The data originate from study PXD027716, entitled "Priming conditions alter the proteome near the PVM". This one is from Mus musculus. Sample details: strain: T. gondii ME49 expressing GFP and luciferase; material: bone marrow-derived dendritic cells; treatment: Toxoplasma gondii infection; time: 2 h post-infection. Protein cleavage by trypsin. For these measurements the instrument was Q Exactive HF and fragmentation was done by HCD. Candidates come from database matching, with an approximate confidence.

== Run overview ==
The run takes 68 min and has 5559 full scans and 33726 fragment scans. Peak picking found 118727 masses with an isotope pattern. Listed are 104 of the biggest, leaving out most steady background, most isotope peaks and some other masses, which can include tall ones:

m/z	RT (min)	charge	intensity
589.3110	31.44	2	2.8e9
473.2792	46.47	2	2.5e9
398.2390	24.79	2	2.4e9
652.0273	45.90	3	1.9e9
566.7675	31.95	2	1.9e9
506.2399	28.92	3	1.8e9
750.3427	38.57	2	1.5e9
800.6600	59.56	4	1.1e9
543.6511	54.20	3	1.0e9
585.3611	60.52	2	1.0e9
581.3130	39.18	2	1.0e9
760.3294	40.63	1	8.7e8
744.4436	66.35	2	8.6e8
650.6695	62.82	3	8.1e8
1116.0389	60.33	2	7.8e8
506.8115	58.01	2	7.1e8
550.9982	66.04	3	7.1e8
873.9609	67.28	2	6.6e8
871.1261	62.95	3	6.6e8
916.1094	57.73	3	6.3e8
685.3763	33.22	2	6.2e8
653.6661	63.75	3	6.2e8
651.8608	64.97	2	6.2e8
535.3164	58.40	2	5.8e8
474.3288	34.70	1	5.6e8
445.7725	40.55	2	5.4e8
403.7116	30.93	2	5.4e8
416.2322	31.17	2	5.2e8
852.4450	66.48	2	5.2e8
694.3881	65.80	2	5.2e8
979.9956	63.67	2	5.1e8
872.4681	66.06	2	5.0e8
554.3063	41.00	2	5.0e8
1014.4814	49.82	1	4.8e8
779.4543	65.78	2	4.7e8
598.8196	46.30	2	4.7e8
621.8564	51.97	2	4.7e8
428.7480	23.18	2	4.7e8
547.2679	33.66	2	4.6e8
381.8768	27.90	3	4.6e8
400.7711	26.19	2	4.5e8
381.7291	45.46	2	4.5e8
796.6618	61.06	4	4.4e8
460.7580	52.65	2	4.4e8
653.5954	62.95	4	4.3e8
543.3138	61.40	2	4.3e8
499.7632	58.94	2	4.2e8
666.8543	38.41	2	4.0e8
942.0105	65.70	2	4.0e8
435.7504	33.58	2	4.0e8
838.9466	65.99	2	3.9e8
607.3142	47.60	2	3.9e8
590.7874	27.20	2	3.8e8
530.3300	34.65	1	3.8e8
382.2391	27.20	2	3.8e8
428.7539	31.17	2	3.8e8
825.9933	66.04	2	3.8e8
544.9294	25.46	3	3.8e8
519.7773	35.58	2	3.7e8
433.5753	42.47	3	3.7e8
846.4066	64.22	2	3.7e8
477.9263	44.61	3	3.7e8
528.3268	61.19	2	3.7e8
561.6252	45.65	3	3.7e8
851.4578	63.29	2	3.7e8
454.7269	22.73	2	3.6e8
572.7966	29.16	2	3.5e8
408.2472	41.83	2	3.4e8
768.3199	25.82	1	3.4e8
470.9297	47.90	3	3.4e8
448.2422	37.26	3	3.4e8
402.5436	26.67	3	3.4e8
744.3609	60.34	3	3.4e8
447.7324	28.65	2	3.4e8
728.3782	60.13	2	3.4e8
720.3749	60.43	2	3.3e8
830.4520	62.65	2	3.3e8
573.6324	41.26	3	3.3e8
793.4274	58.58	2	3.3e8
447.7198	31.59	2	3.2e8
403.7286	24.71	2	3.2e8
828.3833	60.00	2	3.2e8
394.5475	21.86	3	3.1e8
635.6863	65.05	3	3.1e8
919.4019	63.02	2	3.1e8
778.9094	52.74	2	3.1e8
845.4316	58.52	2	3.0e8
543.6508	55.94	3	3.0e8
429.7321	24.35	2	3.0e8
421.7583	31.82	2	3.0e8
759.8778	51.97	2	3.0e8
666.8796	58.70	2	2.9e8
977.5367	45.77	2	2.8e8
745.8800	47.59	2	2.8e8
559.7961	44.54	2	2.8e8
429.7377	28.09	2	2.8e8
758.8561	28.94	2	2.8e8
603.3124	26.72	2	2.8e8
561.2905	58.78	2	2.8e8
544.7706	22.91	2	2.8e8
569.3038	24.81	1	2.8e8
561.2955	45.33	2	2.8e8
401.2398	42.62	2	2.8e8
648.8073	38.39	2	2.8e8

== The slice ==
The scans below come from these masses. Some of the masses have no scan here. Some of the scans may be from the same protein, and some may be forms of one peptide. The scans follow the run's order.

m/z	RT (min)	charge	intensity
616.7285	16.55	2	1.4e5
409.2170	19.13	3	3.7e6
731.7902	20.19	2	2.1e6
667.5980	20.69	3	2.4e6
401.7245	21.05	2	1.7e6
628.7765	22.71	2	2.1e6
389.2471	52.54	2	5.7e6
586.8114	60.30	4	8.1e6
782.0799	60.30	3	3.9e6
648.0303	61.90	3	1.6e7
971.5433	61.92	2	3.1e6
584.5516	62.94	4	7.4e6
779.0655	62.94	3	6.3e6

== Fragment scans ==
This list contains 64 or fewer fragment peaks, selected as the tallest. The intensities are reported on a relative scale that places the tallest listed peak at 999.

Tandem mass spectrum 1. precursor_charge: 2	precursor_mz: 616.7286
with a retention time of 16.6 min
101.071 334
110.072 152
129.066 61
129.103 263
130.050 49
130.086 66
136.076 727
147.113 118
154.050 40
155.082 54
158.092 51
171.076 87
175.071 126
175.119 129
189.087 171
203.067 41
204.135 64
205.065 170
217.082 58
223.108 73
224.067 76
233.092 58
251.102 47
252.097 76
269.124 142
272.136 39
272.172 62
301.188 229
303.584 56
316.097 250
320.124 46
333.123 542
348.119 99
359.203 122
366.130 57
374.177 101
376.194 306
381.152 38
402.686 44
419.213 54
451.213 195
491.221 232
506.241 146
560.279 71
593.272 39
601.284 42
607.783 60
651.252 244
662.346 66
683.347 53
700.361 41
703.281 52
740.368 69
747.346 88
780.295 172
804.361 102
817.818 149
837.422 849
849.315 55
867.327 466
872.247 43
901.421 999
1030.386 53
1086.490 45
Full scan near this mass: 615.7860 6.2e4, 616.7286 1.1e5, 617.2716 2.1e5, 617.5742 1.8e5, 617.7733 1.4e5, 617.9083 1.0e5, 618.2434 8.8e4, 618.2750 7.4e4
Marked peaks: 175.119 [y1], 376.194 [y3], 491.221 [y4], 651.252 [y5], 780.295 [y6], 867.327 [y7], 1030.386 [y8], 203.067 [b2], 366.130 [b3], 158.092 [y1-NH3], 272.136 [y2-NH3], 849.315 [y7-H2O], 348.119 [b3-H2O], 175.071 [a2], 136.076 [imm(Y)]
ID: DSYSEC(+57.02)N(+0.98)SNR, highly likely, 95%

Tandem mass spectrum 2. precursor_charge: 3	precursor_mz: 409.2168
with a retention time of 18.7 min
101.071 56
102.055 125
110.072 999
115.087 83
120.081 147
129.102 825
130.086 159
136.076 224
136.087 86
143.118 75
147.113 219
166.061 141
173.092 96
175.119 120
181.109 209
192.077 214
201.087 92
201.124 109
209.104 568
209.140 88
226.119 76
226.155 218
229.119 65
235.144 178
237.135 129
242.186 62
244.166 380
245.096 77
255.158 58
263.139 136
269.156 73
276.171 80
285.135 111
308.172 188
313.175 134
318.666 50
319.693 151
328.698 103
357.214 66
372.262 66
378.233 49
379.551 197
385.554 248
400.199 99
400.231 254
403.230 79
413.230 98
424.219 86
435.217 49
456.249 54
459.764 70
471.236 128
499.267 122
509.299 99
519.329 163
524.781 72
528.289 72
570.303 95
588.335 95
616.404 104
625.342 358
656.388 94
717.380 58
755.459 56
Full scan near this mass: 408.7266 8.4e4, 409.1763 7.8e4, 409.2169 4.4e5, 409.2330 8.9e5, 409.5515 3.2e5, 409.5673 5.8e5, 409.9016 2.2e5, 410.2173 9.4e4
Marked peaks: 175.119 [y1], 400.231 [y4], 528.289 [y5], 625.342 [y6], 313.175 [y6 2+], 435.217 [y8 2+], 242.186 [b2], 357.214 [b3], 101.071 [imm(Q)]
ID: IKDPM(+15.99)PQGAPR, highly likely, 90%
Likely interfering peptide: AHVYVHFKPK (3+, m/z 409.23): 147.113 [y1], 209.104 [b2], 244.166 [y2], 308.172 [b3], 372.262 [y3], 471.236 [b4], 519.329 [y4], 570.303 [b5], 656.388 [y5], 755.459 [y6]

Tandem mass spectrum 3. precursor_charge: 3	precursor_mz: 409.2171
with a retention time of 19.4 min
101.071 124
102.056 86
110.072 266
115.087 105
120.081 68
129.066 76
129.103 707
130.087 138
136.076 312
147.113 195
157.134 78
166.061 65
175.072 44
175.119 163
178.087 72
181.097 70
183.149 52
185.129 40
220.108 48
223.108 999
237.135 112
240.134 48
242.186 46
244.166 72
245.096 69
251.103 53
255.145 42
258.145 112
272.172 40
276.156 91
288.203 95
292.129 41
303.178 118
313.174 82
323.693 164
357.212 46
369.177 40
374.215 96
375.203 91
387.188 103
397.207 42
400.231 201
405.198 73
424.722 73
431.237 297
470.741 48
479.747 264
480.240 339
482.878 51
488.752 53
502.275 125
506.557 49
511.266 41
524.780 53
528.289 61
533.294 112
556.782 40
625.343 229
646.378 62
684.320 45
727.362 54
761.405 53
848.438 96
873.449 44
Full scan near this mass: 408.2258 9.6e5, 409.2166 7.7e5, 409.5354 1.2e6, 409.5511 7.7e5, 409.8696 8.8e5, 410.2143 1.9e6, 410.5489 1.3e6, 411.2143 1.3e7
Same precursor as scan 2. The peaks in common include that scan's b2, b3, y1, y4, y5, y6 and y6 2+.
Marked peaks: 175.119 [y1], 272.172 [y2], 400.231 [y4], 528.289 [y5], 625.343 [y6], 313.174 [y6 2+], 556.782 [y10 2+], 242.186 [b2], 357.212 [b3], 255.145 [y2-NH3], 511.266 [y5-NH3], 524.780 [y10-CH4SO 2+], 405.198 [b7-NH3 2+], 101.071 [imm(Q)]
ID: IKDPM(+15.99)PQGAPR, highly likely, 90%
Likely interfering peptide: SYQSDLKEEK (3+, m/z 409.54): 147.113 [y1], 251.103 [b2], 276.156 [y2], 533.294 [y4], 646.378 [y5], 761.405 [y6], 848.438 [y7]

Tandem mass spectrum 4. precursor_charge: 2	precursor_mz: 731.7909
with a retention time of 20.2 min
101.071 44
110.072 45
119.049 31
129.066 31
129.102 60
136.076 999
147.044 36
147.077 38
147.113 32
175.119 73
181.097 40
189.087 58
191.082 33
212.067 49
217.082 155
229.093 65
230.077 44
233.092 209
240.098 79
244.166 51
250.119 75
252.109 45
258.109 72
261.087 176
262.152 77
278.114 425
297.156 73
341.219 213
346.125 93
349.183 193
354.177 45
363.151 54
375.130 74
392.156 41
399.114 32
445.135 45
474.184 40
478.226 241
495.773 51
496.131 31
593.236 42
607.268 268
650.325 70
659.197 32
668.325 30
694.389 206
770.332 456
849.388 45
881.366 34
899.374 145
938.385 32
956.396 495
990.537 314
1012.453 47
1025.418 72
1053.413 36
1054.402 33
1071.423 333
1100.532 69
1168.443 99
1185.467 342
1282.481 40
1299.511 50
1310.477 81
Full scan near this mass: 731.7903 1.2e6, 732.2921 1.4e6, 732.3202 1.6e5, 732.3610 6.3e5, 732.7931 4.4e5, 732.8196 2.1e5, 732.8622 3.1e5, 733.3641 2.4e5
Marked peaks: 175.119 [y1], 262.152 [y2], 349.183 [y3], 478.226 [y4], 607.268 [y5], 770.332 [y6], 899.374 [y7], 956.396 [y8], 1071.423 [y9], 1185.467 [y10], 593.236 [y10 2+], 1299.511 [y11], 278.114 [b2], 392.156 [b3], 881.366 [y7-H2O], 938.385 [y8-H2O], 1053.413 [y9-H2O], 1054.402 [y9-NH3], 1168.443 [y10-NH3], 1282.481 [y11-NH3], 261.087 [b2-NH3], 375.130 [b3-NH3], 250.119 [a2], 189.087 [internal-ES-CO], 217.082 [internal-ES], 229.093 [internal-NN], 230.077 [internal-NN(+0.98)], 346.125 [internal-EES], 136.076 [imm(Y)]
ID: YNNN(+0.98)GEYEESSR, almost certain, 99%

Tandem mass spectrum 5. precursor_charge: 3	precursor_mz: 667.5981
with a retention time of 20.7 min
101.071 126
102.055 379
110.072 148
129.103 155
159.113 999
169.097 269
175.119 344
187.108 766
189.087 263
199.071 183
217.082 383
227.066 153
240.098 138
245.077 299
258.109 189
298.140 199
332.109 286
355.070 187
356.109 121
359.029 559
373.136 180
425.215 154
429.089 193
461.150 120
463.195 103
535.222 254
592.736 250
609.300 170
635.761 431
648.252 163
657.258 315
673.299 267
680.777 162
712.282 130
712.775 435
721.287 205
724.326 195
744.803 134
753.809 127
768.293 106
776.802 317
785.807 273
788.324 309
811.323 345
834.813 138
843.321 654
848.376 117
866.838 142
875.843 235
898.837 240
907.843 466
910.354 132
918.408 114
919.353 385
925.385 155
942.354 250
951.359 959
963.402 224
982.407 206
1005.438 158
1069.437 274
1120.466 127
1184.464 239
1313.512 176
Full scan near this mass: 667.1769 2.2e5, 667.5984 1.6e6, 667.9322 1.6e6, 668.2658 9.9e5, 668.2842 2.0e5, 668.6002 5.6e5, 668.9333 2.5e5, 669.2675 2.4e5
Marked peaks: 175.119 [y1], 425.215 [y3], 673.299 [y5], 788.324 [y6], 925.385 [y7], 463.195 [y7 2+], 982.407 [y8], 1069.437 [y9], 535.222 [y9 2+], 1184.464 [y10], 592.736 [y10 2+], 1313.512 [y11], 657.258 [y11 2+], 721.287 [y12 2+], 785.807 [y13 2+], 843.321 [y14 2+], 907.843 [y15 2+], 951.359 [y16 2+], 187.108 [b2], 609.300 [y5-CH4SO], 724.326 [y6-CH4SO], 918.408 [y8-CH4SO], 1005.438 [y9-CH4SO], 1120.466 [y10-CH4SO], 648.252 [y11-H2O 2+], 712.282 [y12-H2O 2+], 712.775 [y12-NH3 2+], 753.809 [y13-CH4SO 2+], 776.802 [y13-H2O 2+], 811.323 [y14-CH4SO 2+], 834.813 [y14-NH3 2+], 875.843 [y15-CH4SO 2+], 898.837 [y15-H2O 2+], 942.354 [y16-H2O 2+], 169.097 [b2-H2O], 298.140 [b3-H2O], 159.113 [a2], 189.087 [internal-SE-CO], 199.071 [internal-SE-H2O], 217.082 [internal-SE], 227.066 [internal-ED-H2O], 240.098 [internal-EQ-H2O], 245.077 [internal-ED], 258.109 [internal-EQ], 332.109 [internal-SED], 373.136 [internal-DEQ], 461.150 [internal-SEDE], 101.071 [imm(Q)], 102.055 [imm(E)], 110.072 [imm(H)]
ID: VSEDEQEDSGHDTM(+15.99)SYR, almost certain, 99%

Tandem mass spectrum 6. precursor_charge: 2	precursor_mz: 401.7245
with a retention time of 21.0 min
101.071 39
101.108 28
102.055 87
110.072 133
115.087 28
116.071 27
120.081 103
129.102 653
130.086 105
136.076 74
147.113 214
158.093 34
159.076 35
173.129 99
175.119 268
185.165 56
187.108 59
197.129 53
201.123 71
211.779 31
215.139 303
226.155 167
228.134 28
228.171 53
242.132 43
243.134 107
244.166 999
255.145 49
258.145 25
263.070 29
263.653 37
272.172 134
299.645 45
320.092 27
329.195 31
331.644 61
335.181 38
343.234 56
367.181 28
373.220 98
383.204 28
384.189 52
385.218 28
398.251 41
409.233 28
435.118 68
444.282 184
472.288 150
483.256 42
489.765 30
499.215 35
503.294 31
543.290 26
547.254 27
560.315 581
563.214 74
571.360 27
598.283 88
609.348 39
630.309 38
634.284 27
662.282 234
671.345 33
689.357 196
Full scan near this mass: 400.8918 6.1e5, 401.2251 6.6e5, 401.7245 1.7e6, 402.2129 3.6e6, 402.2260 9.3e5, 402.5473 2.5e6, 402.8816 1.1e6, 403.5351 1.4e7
Marked peaks: 175.119 [y1], 503.294 [y5], 560.315 [y6], 689.357 [y7], 243.134 [b2], 158.093 [y1-NH3], 543.290 [y6-NH3], 671.345 [y7-H2O], 215.139 [a2], 102.055 [imm(E)]
ID: LEGGASLR, almost certain, 99%
Likely interfering peptide: VKGDM(+15.99)DVTVPK (3+, m/z 402.21): 147.113 [y1], 228.171 [b2], 244.166 [y2], 343.234 [y3], 444.282 [y4], 547.254 [b5], 662.282 [b6]

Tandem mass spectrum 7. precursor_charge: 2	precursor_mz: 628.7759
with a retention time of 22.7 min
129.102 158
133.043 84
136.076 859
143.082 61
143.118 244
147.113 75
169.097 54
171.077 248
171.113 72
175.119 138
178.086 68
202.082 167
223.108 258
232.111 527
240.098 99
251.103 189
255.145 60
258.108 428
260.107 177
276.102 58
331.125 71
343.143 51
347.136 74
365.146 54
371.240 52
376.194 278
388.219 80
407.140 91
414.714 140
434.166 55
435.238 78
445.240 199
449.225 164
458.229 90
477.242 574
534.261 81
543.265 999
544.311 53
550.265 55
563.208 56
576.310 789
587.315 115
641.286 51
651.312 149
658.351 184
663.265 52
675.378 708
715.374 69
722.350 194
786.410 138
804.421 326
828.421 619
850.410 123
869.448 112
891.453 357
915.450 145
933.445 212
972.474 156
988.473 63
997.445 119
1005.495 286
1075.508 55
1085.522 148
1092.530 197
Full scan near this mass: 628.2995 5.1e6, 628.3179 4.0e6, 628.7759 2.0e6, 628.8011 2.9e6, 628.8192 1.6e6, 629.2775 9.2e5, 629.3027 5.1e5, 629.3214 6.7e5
Marked peaks: 175.119 [y1], 435.238 [y3], 550.265 [y4], 651.312 [y5], 722.350 [y6], 850.410 [y7], 997.445 [y8], 260.107 [b2], 407.140 [b3], 371.240 [y3-CH4SO], 587.315 [y5-CH4SO], 658.351 [y6-CH4SO], 786.410 [y7-CH4SO], 933.445 [y8-CH4SO], 343.143 [b3-CH4SO], 133.043 [a1], 232.111 [a2]
ID: C(+57.02)VM(+15.99)QATDIM(+15.99)R, highly likely, 90%
Likely interfering peptide: YSNSEVVTGSGR (2+, m/z 628.30): 251.103 [b2], 365.146 [b3], 376.194 [y4], 477.242 [y5], 576.310 [y6], 675.378 [y7], 804.421 [y8], 891.453 [y9], 1005.495 [y10], 1092.530 [y11]

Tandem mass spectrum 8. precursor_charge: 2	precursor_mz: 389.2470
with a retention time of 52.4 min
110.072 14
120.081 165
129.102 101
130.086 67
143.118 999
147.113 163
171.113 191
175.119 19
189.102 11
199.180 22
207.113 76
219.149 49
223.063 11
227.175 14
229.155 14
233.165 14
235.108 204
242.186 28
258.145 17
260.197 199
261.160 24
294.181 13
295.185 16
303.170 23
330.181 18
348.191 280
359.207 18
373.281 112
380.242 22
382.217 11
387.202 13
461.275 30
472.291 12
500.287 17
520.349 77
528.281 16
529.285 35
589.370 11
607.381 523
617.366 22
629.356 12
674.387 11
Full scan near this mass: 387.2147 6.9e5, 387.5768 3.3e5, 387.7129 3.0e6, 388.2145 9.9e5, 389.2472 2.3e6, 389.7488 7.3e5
Marked peaks: 147.113 [y1], 260.197 [y2], 373.281 [y3], 520.349 [y4], 607.381 [y5], 171.113 [b2], 258.145 [b3], 129.102 [y1-H2O], 130.086 [y1-NH3], 242.186 [y2-H2O], 589.370 [y5-H2O], 295.185 [y5-H2O 2+], 387.202 [b4-H2O], 500.287 [b5-H2O], 143.118 [a2], 380.242 [precursor-H2O 2+], 199.180 [internal-LL-CO], 207.113 [internal-SF-CO], 227.175 [internal-LL], 233.165 [internal-FL-CO], 235.108 [internal-SF], 261.160 [internal-FL], 330.181 [internal-LSF-H2O], 348.191 [internal-LSF], 461.275 [internal-LSFL], 120.081 [imm(F)]
ID: GLSFLLK, almost certain, 98%

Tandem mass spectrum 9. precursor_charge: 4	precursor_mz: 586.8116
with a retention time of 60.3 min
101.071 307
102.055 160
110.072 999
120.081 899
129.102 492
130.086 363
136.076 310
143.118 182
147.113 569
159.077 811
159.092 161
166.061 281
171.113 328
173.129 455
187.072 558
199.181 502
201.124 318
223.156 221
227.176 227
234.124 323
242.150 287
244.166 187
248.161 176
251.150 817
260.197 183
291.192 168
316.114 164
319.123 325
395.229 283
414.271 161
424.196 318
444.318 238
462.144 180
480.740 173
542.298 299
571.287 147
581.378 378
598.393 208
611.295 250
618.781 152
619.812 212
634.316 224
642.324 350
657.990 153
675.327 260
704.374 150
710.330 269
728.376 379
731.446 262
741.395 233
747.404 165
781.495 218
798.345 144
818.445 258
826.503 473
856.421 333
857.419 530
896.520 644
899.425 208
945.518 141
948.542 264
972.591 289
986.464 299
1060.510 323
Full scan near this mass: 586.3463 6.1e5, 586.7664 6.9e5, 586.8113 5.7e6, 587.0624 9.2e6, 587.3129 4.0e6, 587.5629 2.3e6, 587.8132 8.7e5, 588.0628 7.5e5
Marked peaks: 147.113 [y1], 260.197 [y2], 444.318 [y4], 581.378 [y5], 291.192 [y5 2+], 781.495 [y7], 896.520 [y8], 251.150 [b2], 710.330 [b6], 424.196 [b7 2+], 480.740 [b8 2+], 611.295 [b10 2+], 675.327 [b11 2+], 634.316 [b16 3+], 657.990 [b17 3+], 129.102 [y1-H2O], 130.086 [y1-NH3], 223.156 [a2], 101.071 [imm(Q)], 102.055 [imm(E)], 110.072 [imm(H)], 120.081 [imm(F)]
ID: LHGC(+57.02)LEHLFNQVDSIHALLK, almost certain, 99%
Likely interfering peptide: DAEEWFFTK (2+, m/z 586.77): 187.072 [b2], 248.161 [y2], 316.114 [b3], 395.229 [y3], 542.298 [y4], 728.376 [y5], 857.419 [y6], 986.464 [y7]

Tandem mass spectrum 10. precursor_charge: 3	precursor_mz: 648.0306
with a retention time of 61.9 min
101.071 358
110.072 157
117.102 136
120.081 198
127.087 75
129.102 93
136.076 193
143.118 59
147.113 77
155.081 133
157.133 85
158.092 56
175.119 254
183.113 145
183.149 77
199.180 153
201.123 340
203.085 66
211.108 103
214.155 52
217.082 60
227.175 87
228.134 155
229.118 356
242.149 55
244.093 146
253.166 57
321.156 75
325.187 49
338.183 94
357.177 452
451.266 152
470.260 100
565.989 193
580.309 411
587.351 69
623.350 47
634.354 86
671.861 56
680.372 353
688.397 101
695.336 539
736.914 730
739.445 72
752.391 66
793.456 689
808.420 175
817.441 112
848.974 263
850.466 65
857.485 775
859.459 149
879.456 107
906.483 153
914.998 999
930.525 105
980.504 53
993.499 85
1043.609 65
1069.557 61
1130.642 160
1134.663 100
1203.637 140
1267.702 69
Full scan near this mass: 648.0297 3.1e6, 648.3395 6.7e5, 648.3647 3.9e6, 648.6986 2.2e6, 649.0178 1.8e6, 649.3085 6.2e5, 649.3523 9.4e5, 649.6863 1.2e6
Marked peaks: 175.119 [y1], 338.183 [y2], 451.266 [y3], 580.309 [y4], 695.336 [y5], 808.420 [y6], 879.456 [y7], 993.499 [y8], 1203.637 [y10], 680.372 [y11 2+], 736.914 [y12 2+], 793.456 [y13 2+], 857.485 [y14 2+], 914.998 [y15 2+], 229.118 [b2], 357.177 [b3], 470.260 [b4], 739.445 [b6], 1134.663 [b10], 158.092 [y1-NH3], 321.156 [y2-NH3], 671.861 [y11-NH3 2+], 848.974 [y14-NH3 2+], 906.483 [y15-NH3 2+], 211.108 [b2-H2O], 201.123 [a2], 199.180 [internal-LI-CO], 214.155 [internal-QL-CO], 227.175 [internal-LI], 242.149 [internal-QL], 244.093 [internal-DQ], 325.187 [internal-PIN], 101.071 [imm(Q)], 136.076 [imm(Y)]
ID: IDQLIRPINALDELYR, almost certain, 99%
Likely interfering peptide: VQSSYLHSLLETGELLR (3+, m/z 649.02): 228.134 [b2], 587.351 [y5], 688.397 [y6], 817.441 [y7], 930.525 [y8], 1043.609 [y9], 1130.642 [y10], 1267.702 [y11]

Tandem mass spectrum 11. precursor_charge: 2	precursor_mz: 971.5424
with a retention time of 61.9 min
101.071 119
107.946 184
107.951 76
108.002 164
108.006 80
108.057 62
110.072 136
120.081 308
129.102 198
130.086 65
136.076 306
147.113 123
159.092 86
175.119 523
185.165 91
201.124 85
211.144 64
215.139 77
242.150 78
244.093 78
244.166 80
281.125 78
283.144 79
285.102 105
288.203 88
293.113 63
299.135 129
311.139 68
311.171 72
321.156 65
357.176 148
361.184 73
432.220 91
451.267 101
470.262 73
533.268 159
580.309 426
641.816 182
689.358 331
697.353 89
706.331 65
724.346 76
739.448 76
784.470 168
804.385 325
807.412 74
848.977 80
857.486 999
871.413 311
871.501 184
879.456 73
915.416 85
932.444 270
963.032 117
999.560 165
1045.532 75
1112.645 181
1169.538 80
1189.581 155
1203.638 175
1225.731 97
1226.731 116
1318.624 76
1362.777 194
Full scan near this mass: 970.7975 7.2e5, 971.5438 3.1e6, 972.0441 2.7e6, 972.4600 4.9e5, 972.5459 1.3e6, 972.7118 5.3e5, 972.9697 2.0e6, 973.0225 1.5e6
The same neutral mass as scan 10, at another charge and at about the same time. Shared peaks include scan 10's b4, b6, y1, y3, y4, y7, y10 and y14 2+.
Marked peaks: 175.119 [y1], 451.267 [y3], 580.309 [y4], 879.456 [y7], 1203.638 [y10], 857.486 [y14 2+], 357.176 [b3], 470.262 [b4], 739.448 [b6], 1362.777 [b12], 321.156 [y2-NH3], 848.977 [y14-NH3 2+], 201.124 [a2], 963.032 [precursor-NH3 2+], 101.071 [imm(Q)], 136.076 [imm(Y)]
ID: IDQLIRPINALDELYR, almost certain, 99%

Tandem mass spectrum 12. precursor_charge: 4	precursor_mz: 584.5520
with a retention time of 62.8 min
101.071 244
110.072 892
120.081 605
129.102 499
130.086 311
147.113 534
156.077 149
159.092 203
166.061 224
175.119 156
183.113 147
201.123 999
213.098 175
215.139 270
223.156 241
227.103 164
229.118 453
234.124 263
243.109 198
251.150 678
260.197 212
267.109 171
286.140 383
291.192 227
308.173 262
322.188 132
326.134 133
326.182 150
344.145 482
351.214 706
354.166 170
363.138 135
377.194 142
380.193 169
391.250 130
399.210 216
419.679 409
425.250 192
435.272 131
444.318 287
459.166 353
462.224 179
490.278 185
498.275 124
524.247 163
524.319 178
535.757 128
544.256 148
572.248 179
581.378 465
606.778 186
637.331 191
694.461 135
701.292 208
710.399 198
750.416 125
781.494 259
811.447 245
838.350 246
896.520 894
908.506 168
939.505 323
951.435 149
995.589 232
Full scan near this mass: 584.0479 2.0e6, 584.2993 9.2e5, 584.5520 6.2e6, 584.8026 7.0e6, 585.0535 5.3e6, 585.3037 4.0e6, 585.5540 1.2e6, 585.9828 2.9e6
Compared with scan 9, the neutral mass is about 9.04 Da lighter. Recurring here: that scan's b2, y1, y2, y4, y5, y5 2+, y7 and y8. Moved by the same mass, divided by the ion's charge: that scan's b6 to 701.292, b7 2+ to 419.679, b10 2+ to 606.778.
Marked peaks: 147.113 [y1], 260.197 [y2], 444.318 [y4], 581.378 [y5], 291.192 [y5 2+], 694.461 [y6], 781.494 [y7], 391.250 [y7 2+], 896.520 [y8], 995.589 [y9], 251.150 [b2], 308.173 [b3], 459.166 [b4], 572.248 [b5], 701.292 [b6], 838.350 [b7], 419.679 [b7 2+], 951.435 [b8], 606.778 [b10 2+], 129.102 [y1-H2O], 130.086 [y1-NH3], 223.156 [a2], 544.256 [a5], 183.113 [internal-SI-H2O], 201.123 [internal-SI], 243.109 [internal-NQ], 267.109 [internal-EH], 322.188 [internal-IHA], 380.193 [internal-LEH], 435.272 [internal-IHAL], 101.071 [imm(Q)], 110.072 [imm(H)], 120.081 [imm(F)]
ID: LHGC(+47.98)LEHLFNQVDSIHALLK, highly likely, 90%

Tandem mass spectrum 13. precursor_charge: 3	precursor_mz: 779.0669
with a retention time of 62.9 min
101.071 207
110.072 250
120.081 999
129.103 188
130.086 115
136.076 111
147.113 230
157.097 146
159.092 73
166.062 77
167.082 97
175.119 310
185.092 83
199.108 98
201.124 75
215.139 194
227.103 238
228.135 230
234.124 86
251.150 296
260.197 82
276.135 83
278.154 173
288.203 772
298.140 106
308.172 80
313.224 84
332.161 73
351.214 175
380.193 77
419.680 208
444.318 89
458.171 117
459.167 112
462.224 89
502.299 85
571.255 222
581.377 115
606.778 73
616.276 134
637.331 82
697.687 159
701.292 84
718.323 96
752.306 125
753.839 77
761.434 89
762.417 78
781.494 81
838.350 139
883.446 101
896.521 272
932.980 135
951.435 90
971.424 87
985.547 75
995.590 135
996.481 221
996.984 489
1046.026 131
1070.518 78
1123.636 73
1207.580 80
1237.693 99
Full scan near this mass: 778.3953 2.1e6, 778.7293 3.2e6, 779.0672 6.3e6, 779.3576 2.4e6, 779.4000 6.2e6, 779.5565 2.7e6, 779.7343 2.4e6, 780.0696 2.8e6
The same neutral mass as scan 12, in a different charge state and at about the same time. The peaks in common include scan 12's b10 2+, y1, y2, y4, y5, y7, y8 and y9.
Marked peaks: 147.113 [y1], 260.197 [y2], 444.318 [y4], 581.377 [y5], 781.494 [y7], 896.521 [y8], 995.590 [y9], 1237.693 [y11], 251.150 [b2], 308.172 [b3], 459.167 [b4], 701.292 [b6], 838.350 [b7], 419.680 [b7 2+], 951.435 [b8], 606.778 [b10 2+], 129.103 [y1-H2O], 130.086 [y1-NH3], 380.193 [internal-LEH], 101.071 [imm(Q)], 110.072 [imm(H)], 120.081 [imm(F)]
ID: LHGC(+47.98)LEHLFNQVDSIHALLK, highly likely, 90%

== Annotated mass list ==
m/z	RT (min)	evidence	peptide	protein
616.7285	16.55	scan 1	DSYSEC(+57.02)N(+0.98)SNR	Prex1
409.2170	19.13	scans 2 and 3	IKDPM(+15.99)PQGAPR	Prex1
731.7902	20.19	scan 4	YNNN(+0.98)GEYEESSR	Prex1
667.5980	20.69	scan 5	VSEDEQEDSGHDTM(+15.99)SYR	Prex1
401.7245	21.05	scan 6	LEGGASLR	Prex1
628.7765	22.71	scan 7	C(+57.02)VM(+15.99)QATDIM(+15.99)R	Prex1
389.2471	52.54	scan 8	GLSFLLK	Prex1 (or a close relative)
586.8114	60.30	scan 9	LHGC(+57.02)LEHLFNQVDSIHALLK	Prex1
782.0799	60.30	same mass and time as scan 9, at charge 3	LHGC(+57.02)LEHLFNQVDSIHALLK	Prex1
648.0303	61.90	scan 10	IDQLIRPINALDELYR	Prex1
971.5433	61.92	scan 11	IDQLIRPINALDELYR	Prex1
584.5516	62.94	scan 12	LHGC(+47.98)LEHLFNQVDSIHALLK	Prex1
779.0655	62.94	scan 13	LHGC(+47.98)LEHLFNQVDSIHALLK	Prex1

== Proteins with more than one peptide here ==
- Scans 1, 2, 3, 4, 5, 6, 7, 8, 9, 10, 11, 12 and 13: 9 peptides of Phosphatidylinositol 3,4,5-trisphosphate-dependent Rac exchanger 1 protein (Prex1, Q69ZK0). These scans cover residues 1052-1058, 1142-1168, 1209-1228, 1341-1352, 1446-1453, 1520-1535, 1603-1612 and 1627-1637 of its 1650 residues. 1 of the peptides could also come from a close relative.